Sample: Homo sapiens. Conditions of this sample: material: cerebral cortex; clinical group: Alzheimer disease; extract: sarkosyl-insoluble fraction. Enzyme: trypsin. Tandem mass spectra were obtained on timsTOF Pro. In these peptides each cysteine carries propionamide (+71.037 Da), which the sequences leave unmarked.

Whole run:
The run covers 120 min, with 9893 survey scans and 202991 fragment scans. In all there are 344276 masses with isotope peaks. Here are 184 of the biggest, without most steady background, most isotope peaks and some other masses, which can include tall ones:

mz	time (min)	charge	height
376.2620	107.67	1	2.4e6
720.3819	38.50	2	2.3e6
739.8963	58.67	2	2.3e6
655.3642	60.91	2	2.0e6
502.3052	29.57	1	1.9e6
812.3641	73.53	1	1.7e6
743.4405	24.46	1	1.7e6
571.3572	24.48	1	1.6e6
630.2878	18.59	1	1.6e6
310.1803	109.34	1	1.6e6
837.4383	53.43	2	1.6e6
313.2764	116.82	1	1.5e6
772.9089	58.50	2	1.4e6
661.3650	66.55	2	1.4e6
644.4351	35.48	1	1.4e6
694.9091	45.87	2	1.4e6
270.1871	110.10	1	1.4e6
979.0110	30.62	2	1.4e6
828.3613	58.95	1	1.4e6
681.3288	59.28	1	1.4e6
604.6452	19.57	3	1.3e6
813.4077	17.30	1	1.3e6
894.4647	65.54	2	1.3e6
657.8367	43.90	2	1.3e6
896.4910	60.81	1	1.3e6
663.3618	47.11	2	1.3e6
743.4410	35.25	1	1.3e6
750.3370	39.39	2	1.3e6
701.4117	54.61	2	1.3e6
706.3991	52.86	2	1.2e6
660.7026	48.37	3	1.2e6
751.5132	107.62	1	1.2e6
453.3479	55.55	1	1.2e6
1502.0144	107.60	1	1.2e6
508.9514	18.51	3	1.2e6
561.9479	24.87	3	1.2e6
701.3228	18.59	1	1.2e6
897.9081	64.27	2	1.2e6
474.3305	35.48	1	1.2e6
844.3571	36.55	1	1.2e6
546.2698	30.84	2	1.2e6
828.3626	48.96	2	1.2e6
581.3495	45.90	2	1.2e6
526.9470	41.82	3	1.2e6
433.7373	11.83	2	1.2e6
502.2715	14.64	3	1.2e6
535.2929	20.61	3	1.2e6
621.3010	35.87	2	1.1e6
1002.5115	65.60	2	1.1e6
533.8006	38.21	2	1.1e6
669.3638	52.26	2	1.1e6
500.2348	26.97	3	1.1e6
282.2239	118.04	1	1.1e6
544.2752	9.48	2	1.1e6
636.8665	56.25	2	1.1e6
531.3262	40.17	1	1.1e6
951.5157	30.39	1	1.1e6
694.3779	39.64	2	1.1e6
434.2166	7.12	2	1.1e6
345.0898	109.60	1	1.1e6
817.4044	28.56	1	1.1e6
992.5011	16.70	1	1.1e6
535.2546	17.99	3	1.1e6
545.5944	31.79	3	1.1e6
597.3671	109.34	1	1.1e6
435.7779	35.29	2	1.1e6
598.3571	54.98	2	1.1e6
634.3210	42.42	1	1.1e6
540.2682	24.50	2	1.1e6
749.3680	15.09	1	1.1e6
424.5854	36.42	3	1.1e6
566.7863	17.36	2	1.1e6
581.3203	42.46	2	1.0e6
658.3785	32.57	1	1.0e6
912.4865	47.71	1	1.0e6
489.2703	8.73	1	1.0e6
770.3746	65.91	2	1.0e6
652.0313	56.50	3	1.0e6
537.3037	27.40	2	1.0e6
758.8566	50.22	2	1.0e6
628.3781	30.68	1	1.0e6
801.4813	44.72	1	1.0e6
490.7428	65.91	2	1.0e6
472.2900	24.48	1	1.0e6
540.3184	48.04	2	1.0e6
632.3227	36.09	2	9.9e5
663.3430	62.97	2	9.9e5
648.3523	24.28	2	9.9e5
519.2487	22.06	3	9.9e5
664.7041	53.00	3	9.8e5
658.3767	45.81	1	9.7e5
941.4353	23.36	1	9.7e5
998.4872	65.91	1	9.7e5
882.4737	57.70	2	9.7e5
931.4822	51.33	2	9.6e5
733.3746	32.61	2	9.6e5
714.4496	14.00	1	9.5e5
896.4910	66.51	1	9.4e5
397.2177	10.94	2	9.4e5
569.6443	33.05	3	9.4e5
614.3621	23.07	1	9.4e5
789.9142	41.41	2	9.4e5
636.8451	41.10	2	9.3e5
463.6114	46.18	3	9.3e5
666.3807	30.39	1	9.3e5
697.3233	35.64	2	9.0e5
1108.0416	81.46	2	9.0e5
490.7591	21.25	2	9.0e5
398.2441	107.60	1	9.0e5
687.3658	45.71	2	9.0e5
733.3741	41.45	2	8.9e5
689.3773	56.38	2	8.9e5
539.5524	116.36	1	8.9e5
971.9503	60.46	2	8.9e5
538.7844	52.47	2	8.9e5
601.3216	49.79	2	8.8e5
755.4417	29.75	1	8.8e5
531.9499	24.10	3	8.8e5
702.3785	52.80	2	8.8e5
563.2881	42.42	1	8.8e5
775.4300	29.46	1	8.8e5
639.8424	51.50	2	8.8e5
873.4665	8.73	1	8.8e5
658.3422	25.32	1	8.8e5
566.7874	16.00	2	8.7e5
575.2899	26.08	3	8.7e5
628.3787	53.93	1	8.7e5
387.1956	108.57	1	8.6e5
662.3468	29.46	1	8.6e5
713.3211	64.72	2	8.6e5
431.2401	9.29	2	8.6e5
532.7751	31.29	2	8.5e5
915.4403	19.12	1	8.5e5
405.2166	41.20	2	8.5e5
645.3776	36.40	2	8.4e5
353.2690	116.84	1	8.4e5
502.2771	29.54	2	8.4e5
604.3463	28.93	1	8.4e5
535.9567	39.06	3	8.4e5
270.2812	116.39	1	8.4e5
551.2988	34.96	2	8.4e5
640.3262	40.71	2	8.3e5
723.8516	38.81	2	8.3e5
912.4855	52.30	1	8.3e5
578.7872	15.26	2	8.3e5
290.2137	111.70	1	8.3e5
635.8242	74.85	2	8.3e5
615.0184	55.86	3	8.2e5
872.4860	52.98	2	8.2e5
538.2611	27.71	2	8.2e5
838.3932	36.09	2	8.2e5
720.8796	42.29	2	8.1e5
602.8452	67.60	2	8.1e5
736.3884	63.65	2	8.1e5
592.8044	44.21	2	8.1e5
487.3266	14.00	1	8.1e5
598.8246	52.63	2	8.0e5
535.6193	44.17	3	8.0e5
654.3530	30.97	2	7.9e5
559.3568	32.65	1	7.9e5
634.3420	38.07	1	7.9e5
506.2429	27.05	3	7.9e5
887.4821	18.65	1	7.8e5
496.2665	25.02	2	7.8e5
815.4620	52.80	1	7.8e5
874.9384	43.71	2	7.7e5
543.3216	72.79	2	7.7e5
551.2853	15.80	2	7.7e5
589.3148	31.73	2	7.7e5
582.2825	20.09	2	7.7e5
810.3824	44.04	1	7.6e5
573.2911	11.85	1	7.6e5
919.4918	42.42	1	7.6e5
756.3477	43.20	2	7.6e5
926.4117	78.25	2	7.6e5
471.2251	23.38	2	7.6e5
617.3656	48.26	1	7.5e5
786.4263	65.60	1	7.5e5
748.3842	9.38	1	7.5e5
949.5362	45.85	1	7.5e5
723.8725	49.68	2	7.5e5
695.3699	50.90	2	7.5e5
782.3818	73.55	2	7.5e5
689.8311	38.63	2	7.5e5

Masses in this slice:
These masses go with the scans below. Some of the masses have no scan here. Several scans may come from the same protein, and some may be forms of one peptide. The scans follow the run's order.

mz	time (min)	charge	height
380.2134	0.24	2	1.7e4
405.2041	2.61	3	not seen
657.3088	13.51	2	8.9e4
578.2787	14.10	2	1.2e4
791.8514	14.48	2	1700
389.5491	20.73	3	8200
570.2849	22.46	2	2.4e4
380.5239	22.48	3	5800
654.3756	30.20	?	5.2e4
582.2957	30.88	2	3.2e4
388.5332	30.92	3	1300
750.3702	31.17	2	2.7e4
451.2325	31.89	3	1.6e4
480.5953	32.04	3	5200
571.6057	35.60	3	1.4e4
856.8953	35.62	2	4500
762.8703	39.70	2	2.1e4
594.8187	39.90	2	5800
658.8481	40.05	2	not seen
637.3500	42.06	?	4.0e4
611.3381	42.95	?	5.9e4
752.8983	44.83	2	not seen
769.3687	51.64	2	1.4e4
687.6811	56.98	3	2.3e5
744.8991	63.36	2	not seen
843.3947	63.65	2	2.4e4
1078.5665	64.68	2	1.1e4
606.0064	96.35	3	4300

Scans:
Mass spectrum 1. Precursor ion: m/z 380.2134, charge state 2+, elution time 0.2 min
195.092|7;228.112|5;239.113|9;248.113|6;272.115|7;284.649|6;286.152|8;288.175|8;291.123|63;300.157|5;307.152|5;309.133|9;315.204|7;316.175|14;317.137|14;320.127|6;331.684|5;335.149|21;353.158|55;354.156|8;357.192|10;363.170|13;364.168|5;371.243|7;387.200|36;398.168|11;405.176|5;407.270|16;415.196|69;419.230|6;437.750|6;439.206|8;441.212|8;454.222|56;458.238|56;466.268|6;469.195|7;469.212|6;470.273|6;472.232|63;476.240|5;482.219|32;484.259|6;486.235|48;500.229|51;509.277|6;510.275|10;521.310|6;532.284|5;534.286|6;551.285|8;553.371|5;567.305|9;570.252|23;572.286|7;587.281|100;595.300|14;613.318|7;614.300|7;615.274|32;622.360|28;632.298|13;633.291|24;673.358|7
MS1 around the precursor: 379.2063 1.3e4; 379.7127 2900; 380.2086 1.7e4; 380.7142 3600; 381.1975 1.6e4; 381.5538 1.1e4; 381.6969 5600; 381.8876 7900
Explained peaks: 407.270 -> y3 +FIK; 622.360 -> y6 +AGS; 353.158 -> b4; 500.229 -> b5 +F; 613.318 -> b6 +I; 534.286 -> y5-NH3; 248.113 -> b3-H2O; 335.149 -> b4-H2O; 482.219 -> b5-H2O; 595.300 -> b6-H2O; 472.232 -> a5; 363.170 -> AGSF internal
What it could be:
1. HAGSFIK (0.85)
2. something else (0.15)

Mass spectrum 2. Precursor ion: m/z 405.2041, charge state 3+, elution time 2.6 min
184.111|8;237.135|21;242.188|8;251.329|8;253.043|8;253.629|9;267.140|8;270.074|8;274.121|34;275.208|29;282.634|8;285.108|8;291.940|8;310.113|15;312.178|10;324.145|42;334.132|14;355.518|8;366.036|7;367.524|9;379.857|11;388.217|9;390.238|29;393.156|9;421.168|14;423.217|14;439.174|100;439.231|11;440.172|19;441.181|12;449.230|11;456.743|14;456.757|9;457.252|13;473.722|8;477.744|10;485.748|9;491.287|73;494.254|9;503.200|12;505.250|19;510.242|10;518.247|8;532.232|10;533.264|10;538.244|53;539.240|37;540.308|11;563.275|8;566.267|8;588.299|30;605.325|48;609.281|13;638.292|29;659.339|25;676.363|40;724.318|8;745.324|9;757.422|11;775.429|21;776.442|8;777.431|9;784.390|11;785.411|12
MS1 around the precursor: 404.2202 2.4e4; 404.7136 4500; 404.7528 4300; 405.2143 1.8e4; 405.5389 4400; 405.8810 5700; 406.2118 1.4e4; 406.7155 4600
Explained peaks: 275.208 -> y2 +KK; 390.238 -> y3 +D; 491.287 -> y4 +T; 605.325 -> y5 +N; 676.363 -> y6 +A; 775.429 -> y7 +V; 388.217 -> y7++; 456.743 -> y8++ +H; 439.174 -> b3 +DWH; 538.244 -> b4 +V; 609.281 -> b5 +A; 237.135 -> y4-H2O++; 588.299 -> y5-NH3; 659.339 -> y6-NH3; 757.422 -> y7-H2O; 421.168 -> b3-H2O; 274.121 -> a2; 324.145 -> WH internal; 423.217 -> WHV internal; 494.254 -> WHVA internal
What it could be:
1. DWHVANTDKK (0.99)

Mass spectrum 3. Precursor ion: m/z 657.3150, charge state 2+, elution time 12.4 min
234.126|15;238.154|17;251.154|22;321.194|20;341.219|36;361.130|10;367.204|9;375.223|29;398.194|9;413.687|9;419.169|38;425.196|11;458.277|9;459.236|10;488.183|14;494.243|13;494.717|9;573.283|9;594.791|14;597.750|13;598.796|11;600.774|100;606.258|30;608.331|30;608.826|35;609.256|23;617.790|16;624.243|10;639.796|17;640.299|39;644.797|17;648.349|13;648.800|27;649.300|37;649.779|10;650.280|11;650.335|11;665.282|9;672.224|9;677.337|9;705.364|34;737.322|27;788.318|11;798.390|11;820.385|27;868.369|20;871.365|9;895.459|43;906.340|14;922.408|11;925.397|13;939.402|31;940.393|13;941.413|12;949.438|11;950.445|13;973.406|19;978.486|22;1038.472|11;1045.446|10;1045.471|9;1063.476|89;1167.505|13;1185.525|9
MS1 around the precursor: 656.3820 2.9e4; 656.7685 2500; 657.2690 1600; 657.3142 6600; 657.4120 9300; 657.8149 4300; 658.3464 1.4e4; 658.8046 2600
Explained peaks: 375.223 -> y3 +VEK; 705.364 -> y6 +QMA; 820.385 -> y7 +D; 949.438 -> y8 +E; 1063.476 -> y9 +N; 600.774 -> y10++ +H; 251.154 -> b2 +LH; 494.243 -> b4 +NE; 609.256 -> b5 +D; 737.322 -> b6 +Q; 868.369 -> b7 +M; 939.402 -> b8 +A; 1038.472 -> b9 +V; 1167.505 -> b10 +E; 1045.471 -> y9-H2O; 648.800 -> prec-NH3++; 649.300 -> prec-NH3++ 13C
What it could be:
1. LHNEDQMAVEK (0.99)

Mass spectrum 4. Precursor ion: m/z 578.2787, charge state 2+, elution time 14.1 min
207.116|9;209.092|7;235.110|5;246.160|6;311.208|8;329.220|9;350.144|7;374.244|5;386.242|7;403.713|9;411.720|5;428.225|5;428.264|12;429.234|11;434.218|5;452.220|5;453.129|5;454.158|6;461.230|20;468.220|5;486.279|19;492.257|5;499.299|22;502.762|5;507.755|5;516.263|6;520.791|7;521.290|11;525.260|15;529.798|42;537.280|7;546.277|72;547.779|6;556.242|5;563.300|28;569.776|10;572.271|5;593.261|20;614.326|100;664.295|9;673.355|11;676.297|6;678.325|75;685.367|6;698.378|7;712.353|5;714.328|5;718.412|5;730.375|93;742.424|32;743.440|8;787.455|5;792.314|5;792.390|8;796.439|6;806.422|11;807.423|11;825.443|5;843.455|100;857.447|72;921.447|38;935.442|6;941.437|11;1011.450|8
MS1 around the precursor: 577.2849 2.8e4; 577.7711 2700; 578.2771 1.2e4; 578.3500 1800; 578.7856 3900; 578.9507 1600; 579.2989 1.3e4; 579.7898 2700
Explained peaks: 246.160 -> y2 +AR; 492.257 -> y4 +M(ox)V; 563.300 -> y5 +A; 678.325 -> y6 +D; 806.422 -> y7 +K; 403.713 -> y7++; 921.447 -> y8 +D; 461.230 -> y8++; 235.110 -> b2 +SF; 593.261 -> b5 +DKD; 664.295 -> b6 +A; 428.264 -> y4-CH4SO; 499.299 -> y5-CH4SO; 546.277 -> y5-NH3; 614.326 -> y6-CH4SO; 742.424 -> y7-CH4SO; 857.447 -> y8-CH4SO; 452.220 -> y8-H2O++; 207.116 -> a2
What it could be:
1. SFDKDAM(ox)VAR (0.99)

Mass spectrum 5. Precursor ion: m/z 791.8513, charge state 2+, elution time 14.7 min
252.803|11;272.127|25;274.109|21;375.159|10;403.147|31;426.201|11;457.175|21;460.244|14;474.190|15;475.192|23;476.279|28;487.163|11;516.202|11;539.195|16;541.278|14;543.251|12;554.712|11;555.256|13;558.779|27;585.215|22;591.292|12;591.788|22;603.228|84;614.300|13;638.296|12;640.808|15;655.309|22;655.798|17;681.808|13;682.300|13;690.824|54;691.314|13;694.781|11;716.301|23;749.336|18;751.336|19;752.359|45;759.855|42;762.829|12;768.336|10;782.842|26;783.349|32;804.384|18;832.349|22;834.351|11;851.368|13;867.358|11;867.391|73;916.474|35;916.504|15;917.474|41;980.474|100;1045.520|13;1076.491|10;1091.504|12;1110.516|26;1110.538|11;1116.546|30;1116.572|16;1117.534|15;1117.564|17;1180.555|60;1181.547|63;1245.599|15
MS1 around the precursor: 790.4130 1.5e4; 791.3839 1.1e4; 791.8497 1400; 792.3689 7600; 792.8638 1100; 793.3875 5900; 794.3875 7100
Explained peaks: 476.279 -> y4; 752.359 -> y6 +M(ox)E; 867.391 -> y7 +D; 980.474 -> y8 +I; 555.256 -> y9++ +E; 1180.555 -> y10 +A; 655.309 -> y11++ +E; 690.824 -> y12++ +A; 403.147 -> b4; 474.190 -> b5 +A; 603.228 -> b6 +E; 716.301 -> b7 +I; 916.474 -> y8-CH4SO; 1045.520 -> y9-CH4SO; 1091.504 -> y9-H2O; 1245.599 -> y11-CH4SO; 681.808 -> y12-H2O++; 682.300 -> y12-NH3++; 585.215 -> b6-H2O; 759.855 -> prec-CH4SO++; 782.842 -> prec-H2O++; 783.349 -> prec-NH3++; 272.127 -> AEA internal; 917.474 -> y8-CH4SO 13C
What it could be:
1. SDAEAEIDM(ox)ENSKK (0.99)

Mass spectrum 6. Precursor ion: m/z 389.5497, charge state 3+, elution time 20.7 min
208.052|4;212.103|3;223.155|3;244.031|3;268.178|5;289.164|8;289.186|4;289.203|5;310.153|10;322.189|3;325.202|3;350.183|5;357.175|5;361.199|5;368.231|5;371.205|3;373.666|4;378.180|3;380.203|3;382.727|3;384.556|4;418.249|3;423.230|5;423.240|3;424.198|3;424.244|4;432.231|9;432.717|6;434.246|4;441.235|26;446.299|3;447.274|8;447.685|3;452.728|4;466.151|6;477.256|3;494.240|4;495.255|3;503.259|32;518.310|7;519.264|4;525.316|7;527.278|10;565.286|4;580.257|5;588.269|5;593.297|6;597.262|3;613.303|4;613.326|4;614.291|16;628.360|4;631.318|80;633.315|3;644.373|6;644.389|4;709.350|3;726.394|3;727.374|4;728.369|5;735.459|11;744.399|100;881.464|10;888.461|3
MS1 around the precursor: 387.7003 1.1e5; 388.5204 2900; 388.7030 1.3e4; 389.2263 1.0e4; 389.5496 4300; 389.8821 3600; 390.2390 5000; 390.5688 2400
Explained peaks: 289.164 -> y2 +NR; 503.259 -> y4 +DV; 631.318 -> y5 +Q; 744.399 -> y6 +L; 881.464 -> y7 +H; 441.235 -> y7++; 527.278 -> y9++ +TA; 371.205 -> y3-NH3; 613.303 -> y5-H2O; 614.291 -> y5-NH3; 726.394 -> y6-H2O; 727.374 -> y6-NH3; 432.231 -> y7-H2O++; 432.717 -> y7-NH3++; 518.310 -> b5-H2O; 310.153 -> TAH internal; 322.189 -> AHL internal; 357.175 -> LQD internal; 423.240 -> TAHL internal; 494.240 -> HLQD internal
What it could be:
1. LTAHLQDVNR (0.99)

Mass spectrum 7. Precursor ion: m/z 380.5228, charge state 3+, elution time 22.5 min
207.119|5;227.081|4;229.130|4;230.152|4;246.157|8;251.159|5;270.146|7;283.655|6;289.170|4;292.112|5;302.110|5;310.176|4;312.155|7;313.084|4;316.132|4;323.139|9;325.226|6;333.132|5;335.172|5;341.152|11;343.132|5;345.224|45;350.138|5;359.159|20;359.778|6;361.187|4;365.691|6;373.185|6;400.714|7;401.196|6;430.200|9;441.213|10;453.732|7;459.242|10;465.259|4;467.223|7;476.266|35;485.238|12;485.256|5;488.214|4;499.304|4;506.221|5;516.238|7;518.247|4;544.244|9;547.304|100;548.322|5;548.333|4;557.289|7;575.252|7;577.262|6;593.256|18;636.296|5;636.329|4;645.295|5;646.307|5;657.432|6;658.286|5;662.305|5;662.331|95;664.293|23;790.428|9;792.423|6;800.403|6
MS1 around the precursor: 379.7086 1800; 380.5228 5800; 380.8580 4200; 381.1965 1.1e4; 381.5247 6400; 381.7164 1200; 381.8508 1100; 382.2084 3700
Compared with scan 4, this peptide measures about 16.00 Da lighter. Recurring here: scan 4's b5, b6 and y2. Shifted by that mass: that scan's y4 to 476.266, y5 to 547.304, y6 to 662.331, y7 to 790.428.
Explained peaks: 246.157 -> y2 +AR; 345.224 -> y3 +V; 476.266 -> y4 +M; 547.304 -> y5 +A; 662.331 -> y6 +D; 790.428 -> y7 +K; 350.138 -> b3 +SFD; 593.256 -> b5 +KD; 664.293 -> b6 +A; 229.130 -> y2-NH3; 459.242 -> y4-NH3; 645.295 -> y6-NH3; 518.247 -> y9-NH3++; 575.252 -> b5-H2O; 636.296 -> a6; 359.159 -> DKD internal
What it could be:
1. SFDKDAMVAR (0.99)

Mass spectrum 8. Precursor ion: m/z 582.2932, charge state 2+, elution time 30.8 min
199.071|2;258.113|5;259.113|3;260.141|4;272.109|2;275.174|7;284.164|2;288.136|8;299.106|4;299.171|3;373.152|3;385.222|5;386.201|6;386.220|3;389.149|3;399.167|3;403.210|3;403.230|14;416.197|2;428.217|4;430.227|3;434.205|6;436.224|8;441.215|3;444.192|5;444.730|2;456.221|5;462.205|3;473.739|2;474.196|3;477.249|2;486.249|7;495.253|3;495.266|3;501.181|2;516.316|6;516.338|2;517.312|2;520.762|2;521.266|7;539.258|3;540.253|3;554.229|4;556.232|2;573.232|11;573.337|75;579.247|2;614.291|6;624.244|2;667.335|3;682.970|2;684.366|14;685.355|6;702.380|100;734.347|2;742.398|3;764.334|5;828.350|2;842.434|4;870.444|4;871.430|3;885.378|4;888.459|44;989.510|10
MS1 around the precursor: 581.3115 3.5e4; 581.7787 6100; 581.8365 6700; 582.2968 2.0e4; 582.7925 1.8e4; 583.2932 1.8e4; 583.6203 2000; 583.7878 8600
Explained peaks: 275.174 -> y3 +AGK; 403.230 -> y4 +Q; 516.316 -> y5 +I; 573.337 -> y6 +G; 702.380 -> y7 +E; 888.459 -> y8 +W; 444.730 -> y8++; 989.510 -> y9 +T; 495.253 -> y9++; 462.205 -> b4; 385.222 -> y4-H2O; 386.201 -> y4-NH3; 684.366 -> y7-H2O; 685.355 -> y7-NH3; 870.444 -> y8-H2O; 871.430 -> y8-NH3; 436.224 -> y8-NH3++; 486.249 -> y9-H2O++; 258.113 -> b3-H2O; 444.192 -> b4-H2O; 573.232 -> b5-H2O; 434.205 -> a4; 260.141 -> TW-CO internal; 288.136 -> TW internal; 299.171 -> GIQ internal; 373.152 -> WEG internal; 428.217 -> EGIQ internal; 474.196 -> TWEG internal
What it could be:
1. SSTWEGIQAGK (0.99)

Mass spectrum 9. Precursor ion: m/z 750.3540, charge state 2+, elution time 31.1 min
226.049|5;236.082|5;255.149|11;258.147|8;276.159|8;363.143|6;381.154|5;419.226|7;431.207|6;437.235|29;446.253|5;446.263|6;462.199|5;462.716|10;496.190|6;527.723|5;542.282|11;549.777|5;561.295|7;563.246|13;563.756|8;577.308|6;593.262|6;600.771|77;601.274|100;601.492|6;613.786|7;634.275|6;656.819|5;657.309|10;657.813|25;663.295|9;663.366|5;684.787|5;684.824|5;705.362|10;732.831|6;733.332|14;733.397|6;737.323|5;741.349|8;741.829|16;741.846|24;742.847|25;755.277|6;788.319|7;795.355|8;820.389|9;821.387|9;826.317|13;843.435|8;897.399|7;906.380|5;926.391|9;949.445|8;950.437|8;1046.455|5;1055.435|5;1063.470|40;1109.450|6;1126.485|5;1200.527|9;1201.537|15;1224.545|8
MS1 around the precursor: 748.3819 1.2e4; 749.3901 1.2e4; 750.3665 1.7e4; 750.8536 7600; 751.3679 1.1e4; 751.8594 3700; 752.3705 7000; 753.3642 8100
Against scan 3, the neutral mass is about 186.08 Da heavier. Shared peaks include that scan's y6, y7, y8, y9 and y10++. Moved by the same mass: scan 3's b2 to 437.235 (b3 here), b9 to 1224.545 (b10 here).
Explained peaks: 276.159 -> y2 +EK; 446.263 -> y4 +AV; 577.308 -> y5 +M; 705.362 -> y6 +Q; 820.389 -> y7 +D; 949.445 -> y8 +E; 1063.470 -> y9 +N; 1200.527 -> y10 +H; 600.771 -> y10++; 657.309 -> y11++ +L; 437.235 -> b3 +WLH; 795.355 -> b6 +NED; 462.199 -> b7++ +Q; 527.723 -> b8++ +M; 563.246 -> b9++ +A; 1224.545 -> b10 +V; 258.147 -> y2-H2O; 1046.455 -> y9-NH3; 419.226 -> b3-H2O; 663.295 -> b5-NH3; 906.380 -> b7-NH3; 741.349 -> prec-H2O++; 741.846 -> prec-NH3++; 363.143 -> HNE-H2O internal; 381.154 -> HNE internal; 601.274 -> y10++ 13C; 821.387 -> y7 13C
What it could be:
1. WLHNEDQMAVEK (0.99)

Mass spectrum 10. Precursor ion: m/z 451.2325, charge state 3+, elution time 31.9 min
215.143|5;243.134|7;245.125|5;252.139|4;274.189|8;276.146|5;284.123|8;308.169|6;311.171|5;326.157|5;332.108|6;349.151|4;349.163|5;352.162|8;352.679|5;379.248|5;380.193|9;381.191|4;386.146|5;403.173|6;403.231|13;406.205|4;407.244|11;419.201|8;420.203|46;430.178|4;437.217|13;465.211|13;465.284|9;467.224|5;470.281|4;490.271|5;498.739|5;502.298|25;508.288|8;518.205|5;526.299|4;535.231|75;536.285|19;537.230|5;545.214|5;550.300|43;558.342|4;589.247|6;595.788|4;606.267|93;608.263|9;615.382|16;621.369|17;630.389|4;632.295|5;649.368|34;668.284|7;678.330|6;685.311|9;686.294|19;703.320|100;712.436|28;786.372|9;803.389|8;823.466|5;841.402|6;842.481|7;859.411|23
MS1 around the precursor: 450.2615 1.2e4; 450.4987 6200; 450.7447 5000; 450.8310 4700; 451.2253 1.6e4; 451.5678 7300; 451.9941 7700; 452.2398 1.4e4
Explained peaks: 420.203 -> y3 +CAR; 535.231 -> y4 +D; 606.267 -> y5 +A; 703.320 -> y6 +P; 352.162 -> y6++; 859.411 -> y8 +GV; 498.739 -> y9++ +H; 243.134 -> b2 +IE; 550.300 -> b5 +IHG; 649.368 -> b6 +V; 403.173 -> y3-NH3; 518.205 -> y4-NH3; 589.247 -> y5-NH3; 685.311 -> y6-H2O; 686.294 -> y6-NH3; 841.402 -> y8-H2O; 621.369 -> a6; 284.123 -> PAD internal; 380.193 -> EIH internal; 437.217 -> EIHG internal
What it could be:
1. IEIHGVPADCAR (0.99)
Likely co-fragmented peptide: AAFSKDESKEPIVEVR (4+), giving 274.189 -> y2; 403.231 -> y3; 502.298 -> y4; 615.382 -> y5; 712.436 -> y6

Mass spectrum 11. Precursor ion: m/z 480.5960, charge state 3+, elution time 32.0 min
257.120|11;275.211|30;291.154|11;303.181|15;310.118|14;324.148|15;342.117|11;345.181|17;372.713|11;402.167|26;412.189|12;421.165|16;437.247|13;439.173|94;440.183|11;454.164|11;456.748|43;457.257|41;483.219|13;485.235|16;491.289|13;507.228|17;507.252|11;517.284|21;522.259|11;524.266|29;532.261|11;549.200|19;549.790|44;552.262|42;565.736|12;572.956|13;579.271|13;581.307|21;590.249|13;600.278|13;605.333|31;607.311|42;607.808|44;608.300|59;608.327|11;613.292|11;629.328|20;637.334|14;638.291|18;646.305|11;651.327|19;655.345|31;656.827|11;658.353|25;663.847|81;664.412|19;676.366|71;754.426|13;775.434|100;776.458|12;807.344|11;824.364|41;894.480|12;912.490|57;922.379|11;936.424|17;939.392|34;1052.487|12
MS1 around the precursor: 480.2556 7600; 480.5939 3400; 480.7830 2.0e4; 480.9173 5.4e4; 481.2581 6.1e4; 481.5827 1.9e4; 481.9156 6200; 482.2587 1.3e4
Relative to scan 2, the neutral mass is about 226.18 Da heavier. Recurring here: scan 2's y2, y4, y5, y6, y7 and y8++.
Explained peaks: 275.211 -> y2 +KK; 491.289 -> y4 +TD; 605.333 -> y5 +N; 676.366 -> y6 +A; 775.434 -> y7 +V; 912.490 -> y8 +H; 456.748 -> y8++; 549.790 -> y9++ +W; 607.311 -> y10++ +D; 663.847 -> y11++ +L; 658.353 -> y6-H2O; 894.480 -> y8-H2O; 655.345 -> y11-NH3++; 345.181 -> TDK internal; 402.167 -> ANTD internal; 439.173 -> DWH internal; 552.262 -> LDWH internal; 607.808 -> y10++ 13C
What it could be:
1. ILDWHVANTDKK (0.99)

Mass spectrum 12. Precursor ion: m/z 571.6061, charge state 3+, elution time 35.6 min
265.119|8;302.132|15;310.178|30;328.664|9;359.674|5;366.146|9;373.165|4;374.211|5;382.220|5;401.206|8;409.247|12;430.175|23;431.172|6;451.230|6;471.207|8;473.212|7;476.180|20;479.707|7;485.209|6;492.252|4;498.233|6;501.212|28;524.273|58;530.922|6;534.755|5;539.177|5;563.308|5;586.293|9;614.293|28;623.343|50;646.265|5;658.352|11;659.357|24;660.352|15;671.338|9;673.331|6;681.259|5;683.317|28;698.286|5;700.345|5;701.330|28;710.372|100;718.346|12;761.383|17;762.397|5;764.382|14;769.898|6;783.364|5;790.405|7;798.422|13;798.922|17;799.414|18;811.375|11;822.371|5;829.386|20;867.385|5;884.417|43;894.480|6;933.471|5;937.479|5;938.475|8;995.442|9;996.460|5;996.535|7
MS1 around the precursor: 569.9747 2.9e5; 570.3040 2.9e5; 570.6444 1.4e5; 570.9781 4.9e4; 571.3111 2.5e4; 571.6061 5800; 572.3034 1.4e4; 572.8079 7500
Explained peaks: 310.178 -> y2 +YK; 409.247 -> y3 +V; 524.273 -> y4 +D; 623.343 -> y5 +V; 710.372 -> y6 +S; 884.417 -> y7 +C; 430.175 -> b3 +YEH; 501.212 -> b4 +A; 614.293 -> b5 +L; 701.330 -> b6 +S; 829.386 -> b7 +Q; 867.385 -> y7-NH3; 995.442 -> y8-NH3; 498.233 -> y8-NH3++; 683.317 -> b6-H2O; 811.375 -> b7-H2O; 265.119 -> a2; 673.331 -> a6; 401.206 -> SVDV internal; 451.230 -> EHAL internal; 476.180 -> CSVD internal
What it could be:
1. YEHALSQCSVDVYK (0.99)

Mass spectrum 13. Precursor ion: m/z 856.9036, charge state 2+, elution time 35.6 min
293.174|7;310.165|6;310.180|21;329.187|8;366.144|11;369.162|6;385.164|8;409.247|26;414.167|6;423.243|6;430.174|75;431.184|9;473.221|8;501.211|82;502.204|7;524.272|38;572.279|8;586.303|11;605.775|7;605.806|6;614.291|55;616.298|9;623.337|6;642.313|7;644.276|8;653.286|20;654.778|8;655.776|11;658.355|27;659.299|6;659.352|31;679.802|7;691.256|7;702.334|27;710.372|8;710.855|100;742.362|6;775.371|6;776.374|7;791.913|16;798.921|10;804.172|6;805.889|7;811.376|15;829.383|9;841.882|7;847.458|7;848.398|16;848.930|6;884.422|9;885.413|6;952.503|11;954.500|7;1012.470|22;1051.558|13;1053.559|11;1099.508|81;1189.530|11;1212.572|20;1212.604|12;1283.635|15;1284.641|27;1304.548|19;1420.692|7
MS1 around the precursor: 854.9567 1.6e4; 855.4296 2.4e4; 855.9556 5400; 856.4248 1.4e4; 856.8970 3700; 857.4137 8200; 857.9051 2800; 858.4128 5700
The same neutral mass as scan 12, at another charge and at about the same time. Recurring here: that scan's b5, b7, y2, y3, y4, y5, y6 and y7.
Explained peaks: 310.180 -> y2 +YK; 409.247 -> y3 +V; 524.272 -> y4 +D; 623.337 -> y5 +V; 710.372 -> y6 +S; 884.422 -> y7 +C; 1012.470 -> y8 +Q; 1099.508 -> y9 +S; 1212.604 -> y10 +L; 1283.635 -> y11 +A; 642.313 -> y11++; 1420.692 -> y12 +H; 710.855 -> y12++; 775.371 -> y13++ +E; 430.174 -> b3 +YEH; 501.211 -> b4 +A; 614.291 -> b5 +L; 829.383 -> b7 +SQ; 1189.530 -> b10 +CSV; 1304.548 -> b11 +D; 702.334 -> y12-NH3++; 811.376 -> b7-H2O; 644.276 -> b11-NH3++; 586.303 -> a5; 848.398 -> prec-NH3++
What it could be:
1. YEHALSQCSVDVYK (0.99)

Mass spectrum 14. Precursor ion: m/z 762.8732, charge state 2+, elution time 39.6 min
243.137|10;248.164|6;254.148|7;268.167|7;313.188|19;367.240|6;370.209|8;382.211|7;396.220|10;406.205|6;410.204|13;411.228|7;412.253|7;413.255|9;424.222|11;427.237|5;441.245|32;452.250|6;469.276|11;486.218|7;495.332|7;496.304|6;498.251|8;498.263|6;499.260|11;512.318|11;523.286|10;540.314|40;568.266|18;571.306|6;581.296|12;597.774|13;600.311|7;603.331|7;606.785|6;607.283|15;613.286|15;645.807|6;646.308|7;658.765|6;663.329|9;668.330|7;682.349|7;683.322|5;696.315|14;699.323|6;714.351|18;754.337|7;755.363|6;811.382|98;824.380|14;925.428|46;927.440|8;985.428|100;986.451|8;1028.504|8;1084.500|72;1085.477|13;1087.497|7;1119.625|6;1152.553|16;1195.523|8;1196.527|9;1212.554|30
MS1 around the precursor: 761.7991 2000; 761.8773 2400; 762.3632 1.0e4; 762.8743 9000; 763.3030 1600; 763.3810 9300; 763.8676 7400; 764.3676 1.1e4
Explained peaks: 248.164 -> y2 +TK; 411.228 -> y3 +Y; 498.251 -> y4 +S; 613.286 -> y5 +D; 811.382 -> y7 +PT; 985.428 -> y8 +C; 1084.500 -> y9 +V; 1212.554 -> y10 +Q; 606.785 -> y10++; 663.329 -> y11++ +L; 313.188 -> b4; 441.245 -> b5 +Q; 540.314 -> b6 +V; 714.351 -> b7 +C; 696.315 -> y6-H2O; 1195.523 -> y10-NH3; 597.774 -> y10-H2O++; 424.222 -> b5-NH3; 523.286 -> b6-NH3; 512.318 -> a6; 370.209 -> GALQ internal; 412.253 -> ALQV internal; 1196.527 -> y10-NH3 13C
What it could be:
1. AGALQVCPTDSYTK (0.99)
Likely co-fragmented peptide: EIENLTQQYEEK (2+), giving 486.218 -> b4; 568.266 -> y4; 824.380 -> y6; 925.428 -> y7; 1152.553 -> y9

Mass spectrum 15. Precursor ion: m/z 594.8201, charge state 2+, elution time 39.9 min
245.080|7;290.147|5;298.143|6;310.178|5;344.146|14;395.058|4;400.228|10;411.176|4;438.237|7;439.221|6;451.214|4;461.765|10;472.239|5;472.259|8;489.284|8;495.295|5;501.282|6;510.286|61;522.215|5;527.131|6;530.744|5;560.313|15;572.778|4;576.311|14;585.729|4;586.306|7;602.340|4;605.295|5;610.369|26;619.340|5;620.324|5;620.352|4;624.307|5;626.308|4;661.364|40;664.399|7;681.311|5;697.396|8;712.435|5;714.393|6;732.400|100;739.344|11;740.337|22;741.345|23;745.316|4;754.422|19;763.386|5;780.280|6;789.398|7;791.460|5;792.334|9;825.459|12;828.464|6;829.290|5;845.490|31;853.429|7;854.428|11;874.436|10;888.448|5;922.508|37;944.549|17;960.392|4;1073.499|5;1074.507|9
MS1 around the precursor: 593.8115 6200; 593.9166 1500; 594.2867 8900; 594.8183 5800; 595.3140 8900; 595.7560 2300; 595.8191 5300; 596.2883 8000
Explained peaks: 489.284 -> y4; 560.313 -> y5 +A; 661.364 -> y6 +T; 732.400 -> y7 +A; 845.490 -> y8 +I; 944.549 -> y9 +V; 245.080 -> b2 +ED; 344.146 -> b3 +V; 472.259 -> y4-NH3; 714.393 -> y7-H2O; 828.464 -> y8-NH3; 439.221 -> b4-H2O; 586.306 -> prec-NH3++
What it could be:
1. EDVIATANLSR (0.99)

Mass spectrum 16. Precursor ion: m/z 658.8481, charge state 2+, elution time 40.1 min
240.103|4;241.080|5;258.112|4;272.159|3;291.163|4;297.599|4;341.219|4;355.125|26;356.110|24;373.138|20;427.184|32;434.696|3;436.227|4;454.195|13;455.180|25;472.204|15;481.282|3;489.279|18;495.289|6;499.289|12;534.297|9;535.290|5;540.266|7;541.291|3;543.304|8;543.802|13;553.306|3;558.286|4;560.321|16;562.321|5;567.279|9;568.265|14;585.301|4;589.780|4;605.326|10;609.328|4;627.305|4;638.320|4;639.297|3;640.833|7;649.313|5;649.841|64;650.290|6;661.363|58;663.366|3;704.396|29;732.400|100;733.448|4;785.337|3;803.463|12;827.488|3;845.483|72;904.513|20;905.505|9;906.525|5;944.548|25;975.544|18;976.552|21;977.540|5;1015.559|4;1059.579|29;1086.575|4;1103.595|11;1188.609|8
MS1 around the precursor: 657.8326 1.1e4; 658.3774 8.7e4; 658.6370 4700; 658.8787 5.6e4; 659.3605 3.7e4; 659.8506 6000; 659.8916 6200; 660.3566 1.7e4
Compared with scan 15, the neutral mass is about 128.06 Da heavier. Recurring here: that scan's y4, y5, y6, y7, y8 and y9. Moved by the same mass: scan 15's b2 to 373.138 (b3 here), b3 to 472.204 (b4 here).
Explained peaks: 489.279 -> y4; 560.321 -> y5 +A; 661.363 -> y6 +T; 732.400 -> y7 +A; 845.483 -> y8 +I; 944.548 -> y9 +V; 1059.579 -> y10 +D; 1188.609 -> y11 +E; 258.112 -> b2 +QE; 373.138 -> b3 +D; 472.204 -> b4 +V; 241.080 -> b2-NH3; 355.125 -> b3-H2O; 356.110 -> b3-NH3; 454.195 -> b4-H2O; 455.180 -> b4-NH3; 567.279 -> b5-H2O; 568.265 -> b5-NH3; 638.320 -> b6-H2O; 639.297 -> b6-NH3; 649.841 -> prec-H2O++
What it could be:
1. QEDVIATANLSR (0.99)
Likely co-fragmented peptide: VLQATVVAVGSGSK (2+), giving 341.219 -> b3; 605.326 -> y7; 704.396 -> y8; 803.463 -> y9; 904.513 -> y10; 975.544 -> y11

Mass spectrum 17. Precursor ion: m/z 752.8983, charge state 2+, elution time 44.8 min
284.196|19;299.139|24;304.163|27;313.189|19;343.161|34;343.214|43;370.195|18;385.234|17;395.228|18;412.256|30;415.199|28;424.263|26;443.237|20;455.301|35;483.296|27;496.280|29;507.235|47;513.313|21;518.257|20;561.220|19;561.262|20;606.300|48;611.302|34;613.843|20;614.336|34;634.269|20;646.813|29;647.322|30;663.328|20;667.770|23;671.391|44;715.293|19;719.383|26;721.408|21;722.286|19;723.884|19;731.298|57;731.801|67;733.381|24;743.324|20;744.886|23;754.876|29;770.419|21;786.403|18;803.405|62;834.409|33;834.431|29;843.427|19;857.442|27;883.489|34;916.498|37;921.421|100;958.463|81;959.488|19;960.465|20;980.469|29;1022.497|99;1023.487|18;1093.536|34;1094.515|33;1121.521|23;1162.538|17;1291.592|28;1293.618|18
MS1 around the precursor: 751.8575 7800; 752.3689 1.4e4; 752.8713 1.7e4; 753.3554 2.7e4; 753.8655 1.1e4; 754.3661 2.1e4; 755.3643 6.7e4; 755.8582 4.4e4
Explained peaks: 507.235 -> y4; 606.300 -> y5 +V; 719.383 -> y6 +L; 834.409 -> y7 +D; 1022.497 -> y9 +TS; 1093.536 -> y10 +A; 611.302 -> y11++ +Q; 646.813 -> y12++ +A; 284.196 -> b3 +VLA; 412.256 -> b4 +Q; 483.296 -> b5 +A; 786.403 -> b8 +TSD; 443.237 -> y4-CH4SO; 770.419 -> y7-CH4SO; 395.228 -> b4-NH3; 455.301 -> a5; 313.189 -> LAQ internal
What it could be:
1. VLAQATSDLVNAM(ox)R (0.99)
Likely co-fragmented peptide: NVELQCLDADDAK (2+), giving 343.161 -> b3; 634.269 -> y6; 1162.538 -> y10; 1291.592 -> y11

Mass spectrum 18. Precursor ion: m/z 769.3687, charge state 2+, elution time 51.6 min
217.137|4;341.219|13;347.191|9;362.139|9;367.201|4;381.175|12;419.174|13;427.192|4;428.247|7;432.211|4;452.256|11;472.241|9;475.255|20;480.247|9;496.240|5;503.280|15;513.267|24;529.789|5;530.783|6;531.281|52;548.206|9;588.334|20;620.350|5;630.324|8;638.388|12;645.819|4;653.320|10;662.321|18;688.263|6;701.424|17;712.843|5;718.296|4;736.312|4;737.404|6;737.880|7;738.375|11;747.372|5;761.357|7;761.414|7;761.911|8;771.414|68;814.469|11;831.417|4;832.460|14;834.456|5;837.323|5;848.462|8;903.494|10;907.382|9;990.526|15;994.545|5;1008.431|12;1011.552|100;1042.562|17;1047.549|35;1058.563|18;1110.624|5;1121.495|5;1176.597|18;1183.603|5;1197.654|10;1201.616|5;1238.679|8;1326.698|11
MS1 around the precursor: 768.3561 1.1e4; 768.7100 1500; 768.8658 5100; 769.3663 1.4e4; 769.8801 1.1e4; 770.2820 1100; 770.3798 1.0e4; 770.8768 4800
Explained peaks: 347.191 -> y3 +EAK; 475.255 -> y4 +Q; 588.334 -> y5 +I; 701.424 -> y6 +L; 832.460 -> y7 +M; 903.494 -> y8 +A; 452.256 -> y8++; 990.526 -> y9 +S; 1047.549 -> y10 +G; 1176.597 -> y11 +E; 662.321 -> y12++ +M(ox); 362.139 -> b3 +DVM(ox); 548.206 -> b5 +EG; 837.323 -> b8 +SAM; 630.324 -> y12-CH4SO++; 653.320 -> y12-H2O++; 688.263 -> b7-H2O
What it could be:
1. DVM(ox)EGSAMLIQEAK (0.99)

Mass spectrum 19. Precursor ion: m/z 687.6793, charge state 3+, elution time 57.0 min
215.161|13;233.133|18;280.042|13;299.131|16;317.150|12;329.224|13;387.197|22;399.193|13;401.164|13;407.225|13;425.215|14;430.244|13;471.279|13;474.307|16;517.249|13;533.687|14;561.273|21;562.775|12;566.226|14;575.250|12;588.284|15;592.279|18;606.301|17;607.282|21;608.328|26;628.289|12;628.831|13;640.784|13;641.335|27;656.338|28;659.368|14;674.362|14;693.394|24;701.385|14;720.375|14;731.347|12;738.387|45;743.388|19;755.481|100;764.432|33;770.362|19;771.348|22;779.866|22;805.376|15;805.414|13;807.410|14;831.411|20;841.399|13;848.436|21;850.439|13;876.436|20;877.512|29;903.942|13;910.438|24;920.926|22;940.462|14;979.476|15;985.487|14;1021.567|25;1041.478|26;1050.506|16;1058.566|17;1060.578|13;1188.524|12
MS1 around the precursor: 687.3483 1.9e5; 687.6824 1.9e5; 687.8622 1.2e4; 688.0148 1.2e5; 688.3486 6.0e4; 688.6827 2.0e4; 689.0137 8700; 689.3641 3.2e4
Explained peaks: 607.282 -> y5; 720.375 -> y6 +L; 848.436 -> y7 +Q; 979.476 -> y8 +M; 1050.506 -> y9 +A; 561.273 -> y10++ +A; 910.438 -> y17++; 940.462 -> b10; 831.411 -> y7-NH3; 517.249 -> y9-NH3++; 588.284 -> y11-NH3++; 608.328 -> b7-H2O
What it could be:
1. AAVPTVSDQAAAMQLSQCAK (0.90)

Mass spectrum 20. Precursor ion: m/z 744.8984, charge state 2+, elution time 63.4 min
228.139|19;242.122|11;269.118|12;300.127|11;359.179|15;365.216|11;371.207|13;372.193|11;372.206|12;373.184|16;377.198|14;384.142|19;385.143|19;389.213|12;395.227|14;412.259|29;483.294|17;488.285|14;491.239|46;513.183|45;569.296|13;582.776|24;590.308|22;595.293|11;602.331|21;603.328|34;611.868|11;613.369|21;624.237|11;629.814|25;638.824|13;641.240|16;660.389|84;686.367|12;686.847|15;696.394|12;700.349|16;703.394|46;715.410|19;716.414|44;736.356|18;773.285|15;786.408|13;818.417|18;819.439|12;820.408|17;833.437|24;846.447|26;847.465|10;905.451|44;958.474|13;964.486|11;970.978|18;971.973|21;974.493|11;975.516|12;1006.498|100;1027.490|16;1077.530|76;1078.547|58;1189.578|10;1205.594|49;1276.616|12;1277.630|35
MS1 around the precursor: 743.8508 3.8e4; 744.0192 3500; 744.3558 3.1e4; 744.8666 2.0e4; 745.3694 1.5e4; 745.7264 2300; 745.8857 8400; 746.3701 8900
Relative to scan 17, this peptide measures about 16.00 Da lighter. Recurring here: that scan's b4, b5 and b8. Moved by the same mass: that scan's y4 to 491.239, y5 to 590.308, y6 to 703.394, y7 to 818.417, y9 to 1006.498.
Explained peaks: 377.198 -> y3 +AMR; 491.239 -> y4 +N; 590.308 -> y5 +V; 703.394 -> y6 +L; 818.417 -> y7 +D; 905.451 -> y8 +S; 1006.498 -> y9 +T; 1077.530 -> y10 +A; 1205.594 -> y11 +Q; 1276.616 -> y12 +A; 638.824 -> y12++; 412.259 -> b4; 483.294 -> b5 +A; 786.408 -> b8 +TSD; 686.367 -> y6-NH3; 629.814 -> y12-H2O++; 686.847 -> y13-NH3++; 395.227 -> b4-NH3
What it could be:
1. VLAQATSDLVNAMR (0.99)

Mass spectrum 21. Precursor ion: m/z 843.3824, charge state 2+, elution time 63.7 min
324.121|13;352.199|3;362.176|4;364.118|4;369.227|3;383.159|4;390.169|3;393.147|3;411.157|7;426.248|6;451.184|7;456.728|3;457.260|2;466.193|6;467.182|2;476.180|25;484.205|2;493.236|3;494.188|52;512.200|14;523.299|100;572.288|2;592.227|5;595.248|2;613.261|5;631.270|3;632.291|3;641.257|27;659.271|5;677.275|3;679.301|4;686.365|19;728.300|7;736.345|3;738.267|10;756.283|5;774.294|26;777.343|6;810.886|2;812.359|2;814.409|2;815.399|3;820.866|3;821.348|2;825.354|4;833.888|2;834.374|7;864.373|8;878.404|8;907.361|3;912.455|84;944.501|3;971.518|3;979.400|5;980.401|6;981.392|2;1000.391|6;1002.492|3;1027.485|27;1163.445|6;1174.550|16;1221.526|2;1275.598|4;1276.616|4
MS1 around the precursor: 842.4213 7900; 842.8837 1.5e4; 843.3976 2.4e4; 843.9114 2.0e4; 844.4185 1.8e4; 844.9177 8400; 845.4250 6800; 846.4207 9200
Explained peaks: 369.227 -> y3 +PPR; 426.248 -> y4 +G; 523.299 -> y5 +P; 686.365 -> y6 +Y; 815.399 -> y7 +E; 912.455 -> y8 +P; 456.728 -> y8++; 1027.485 -> y9 +D; 1174.550 -> y10 +F; 1275.598 -> y11 +T; 324.121 -> b3 +(pyro)-QPD; 411.157 -> b4 +S; 512.200 -> b5 +T; 659.271 -> b6 +F; 774.294 -> b7 +D; 1000.391 -> b9 +PE; 1163.445 -> b10 +Y; 352.199 -> y3-NH3; 393.147 -> b4-H2O; 494.188 -> b5-H2O; 641.257 -> b6-H2O; 756.283 -> b7-H2O; 383.159 -> a4; 484.205 -> a5; 631.270 -> a6; 834.374 -> prec-H2O++; 390.169 -> PEY internal; 451.184 -> DSTF internal
What it could be:
1. (pyro)-QPDSTFDPEYPGPPR (0.99)

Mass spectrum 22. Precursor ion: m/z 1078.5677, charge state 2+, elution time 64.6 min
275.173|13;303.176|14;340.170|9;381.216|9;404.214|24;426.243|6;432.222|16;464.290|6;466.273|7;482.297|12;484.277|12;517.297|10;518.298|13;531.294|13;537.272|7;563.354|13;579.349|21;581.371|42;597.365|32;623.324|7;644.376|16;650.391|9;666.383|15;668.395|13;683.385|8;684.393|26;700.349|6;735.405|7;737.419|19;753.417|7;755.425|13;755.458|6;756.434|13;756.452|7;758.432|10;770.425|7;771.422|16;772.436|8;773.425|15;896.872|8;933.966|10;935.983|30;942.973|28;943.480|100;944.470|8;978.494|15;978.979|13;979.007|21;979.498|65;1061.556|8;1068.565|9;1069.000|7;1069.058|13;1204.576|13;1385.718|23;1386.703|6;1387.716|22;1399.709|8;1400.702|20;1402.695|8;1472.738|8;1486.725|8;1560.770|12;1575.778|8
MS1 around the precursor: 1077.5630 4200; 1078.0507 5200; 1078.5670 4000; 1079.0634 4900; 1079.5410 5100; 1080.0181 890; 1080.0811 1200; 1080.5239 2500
Explained peaks: 275.173 -> y3 +AGK; 404.214 -> y4 +E; 517.297 -> y5 +I; 758.432 -> y7 +QL; 1385.718 -> y12; 1472.738 -> y13 +S; 935.983 -> y17++; 979.498 -> y18++ +S; 484.277 -> b5; 597.365 -> b6 +I; 684.393 -> b7 +S; 771.422 -> b8 +S; 466.273 -> b5-H2O; 579.349 -> b6-H2O; 666.383 -> b7-H2O; 753.417 -> b8-H2O
What it could be:
1. VVSPTISSPVCQEQLIEAGK (0.99)

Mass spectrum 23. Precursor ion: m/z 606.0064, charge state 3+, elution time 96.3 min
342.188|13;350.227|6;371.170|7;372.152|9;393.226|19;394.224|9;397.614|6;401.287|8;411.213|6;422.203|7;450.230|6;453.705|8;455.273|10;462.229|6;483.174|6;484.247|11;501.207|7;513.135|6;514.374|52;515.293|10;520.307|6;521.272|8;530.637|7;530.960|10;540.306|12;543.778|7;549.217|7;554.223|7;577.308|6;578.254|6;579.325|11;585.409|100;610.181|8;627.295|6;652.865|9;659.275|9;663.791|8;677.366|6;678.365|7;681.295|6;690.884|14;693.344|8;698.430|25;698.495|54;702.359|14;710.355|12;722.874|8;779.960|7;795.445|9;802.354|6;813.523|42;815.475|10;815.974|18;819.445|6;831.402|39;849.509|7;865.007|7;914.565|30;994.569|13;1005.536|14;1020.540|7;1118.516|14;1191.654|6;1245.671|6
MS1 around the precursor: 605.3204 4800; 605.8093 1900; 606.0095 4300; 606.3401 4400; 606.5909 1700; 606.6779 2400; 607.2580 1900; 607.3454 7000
Explained peaks: 401.287 -> y3 +LLR; 514.374 -> y4 +L; 585.409 -> y5 +A; 698.495 -> y6 +I; 813.523 -> y7 +D; 914.565 -> y8 +T; 702.359 -> b7; 831.402 -> b8 +E; 1118.516 -> b11 +ATD; 371.170 -> QGGQ internal; 372.152 -> GGQE internal
What it could be:
1. AFLQGGQEATDIALLLR (0.99)

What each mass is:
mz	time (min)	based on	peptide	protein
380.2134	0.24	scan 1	HAGSFIK	PRICKLE2
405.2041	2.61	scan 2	DWHVANTDKK	TALDO1
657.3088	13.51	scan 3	LHNEDQMAVEK	TALDO1
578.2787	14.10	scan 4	SFDKDAM(ox)VAR	TALDO1
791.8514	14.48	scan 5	SDAEAEIDM(ox)ENSKK	TLN2
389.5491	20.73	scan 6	LTAHLQDVNR	DCTN1
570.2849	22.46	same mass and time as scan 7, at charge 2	SFDKDAMVAR	TALDO1
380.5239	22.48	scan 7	SFDKDAMVAR	TALDO1
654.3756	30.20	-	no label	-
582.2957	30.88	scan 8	SSTWEGIQAGK	TALDO1
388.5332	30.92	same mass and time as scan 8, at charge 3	SSTWEGIQAGK	TALDO1
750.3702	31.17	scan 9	WLHNEDQMAVEK	TALDO1
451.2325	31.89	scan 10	IEIHGVPADCAR	PLCD3
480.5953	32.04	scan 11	ILDWHVANTDKK	TALDO1
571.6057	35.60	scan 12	YEHALSQCSVDVYK	DCTN1
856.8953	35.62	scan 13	YEHALSQCSVDVYK	DCTN1
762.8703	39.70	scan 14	AGALQVCPTDSYTK	TLN2
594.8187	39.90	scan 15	EDVIATANLSR	TLN2 (or a close relative)
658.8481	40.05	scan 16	QEDVIATANLSR	TLN2 (or a close relative)
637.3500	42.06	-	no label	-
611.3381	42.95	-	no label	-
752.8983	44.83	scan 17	VLAQATSDLVNAM(ox)R	TLN2
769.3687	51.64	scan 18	DVM(ox)EGSAMLIQEAK	TLN2
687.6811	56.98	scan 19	AAVPTVSDQAAAMQLSQCAK	TLN2
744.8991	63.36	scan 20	VLAQATSDLVNAMR	TLN2
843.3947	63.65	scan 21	(pyro)-QPDSTFDPEYPGPPR	PLCD3
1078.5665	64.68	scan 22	VVSPTISSPVCQEQLIEAGK	TLN2
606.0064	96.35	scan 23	AFLQGGQEATDIALLLR	DCTN1

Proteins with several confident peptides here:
- Scans 2, 3, 4, 7, 8, 9 and 11: 6 peptides of Transaldolase (TALDO1, P37837). These scans cover residues 112-121, 144-154, 193-204 and 296-307 of its 337 residues.
- Scans 5, 14, 15, 16, 17, 18, 19, 20 and 22: 8 peptides of Talin-2 (TLN2, Q9Y4G6). These scans cover residues 725-744, 831-858, 1008-1027, 1159-1172, 1935-1948 and 2199-2210 of its 2542 residues. 2 of the peptides could also come from a close relative.
- Scans 6, 12, 13 and 23: 3 peptides of Dynactin subunit 1 (DCTN1, Q14203). These scans cover residues 523-532, 670-683 and 769-785 of its 1278 residues.
- Scans 10 and 21: 2 peptides of 1-phosphatidylinositol 4,5-bisphosphate phosphodiesterase delta-3 (PLCD3, Q8N3E9). These scans cover residues 645-659 and 690-701 of its 789 residues.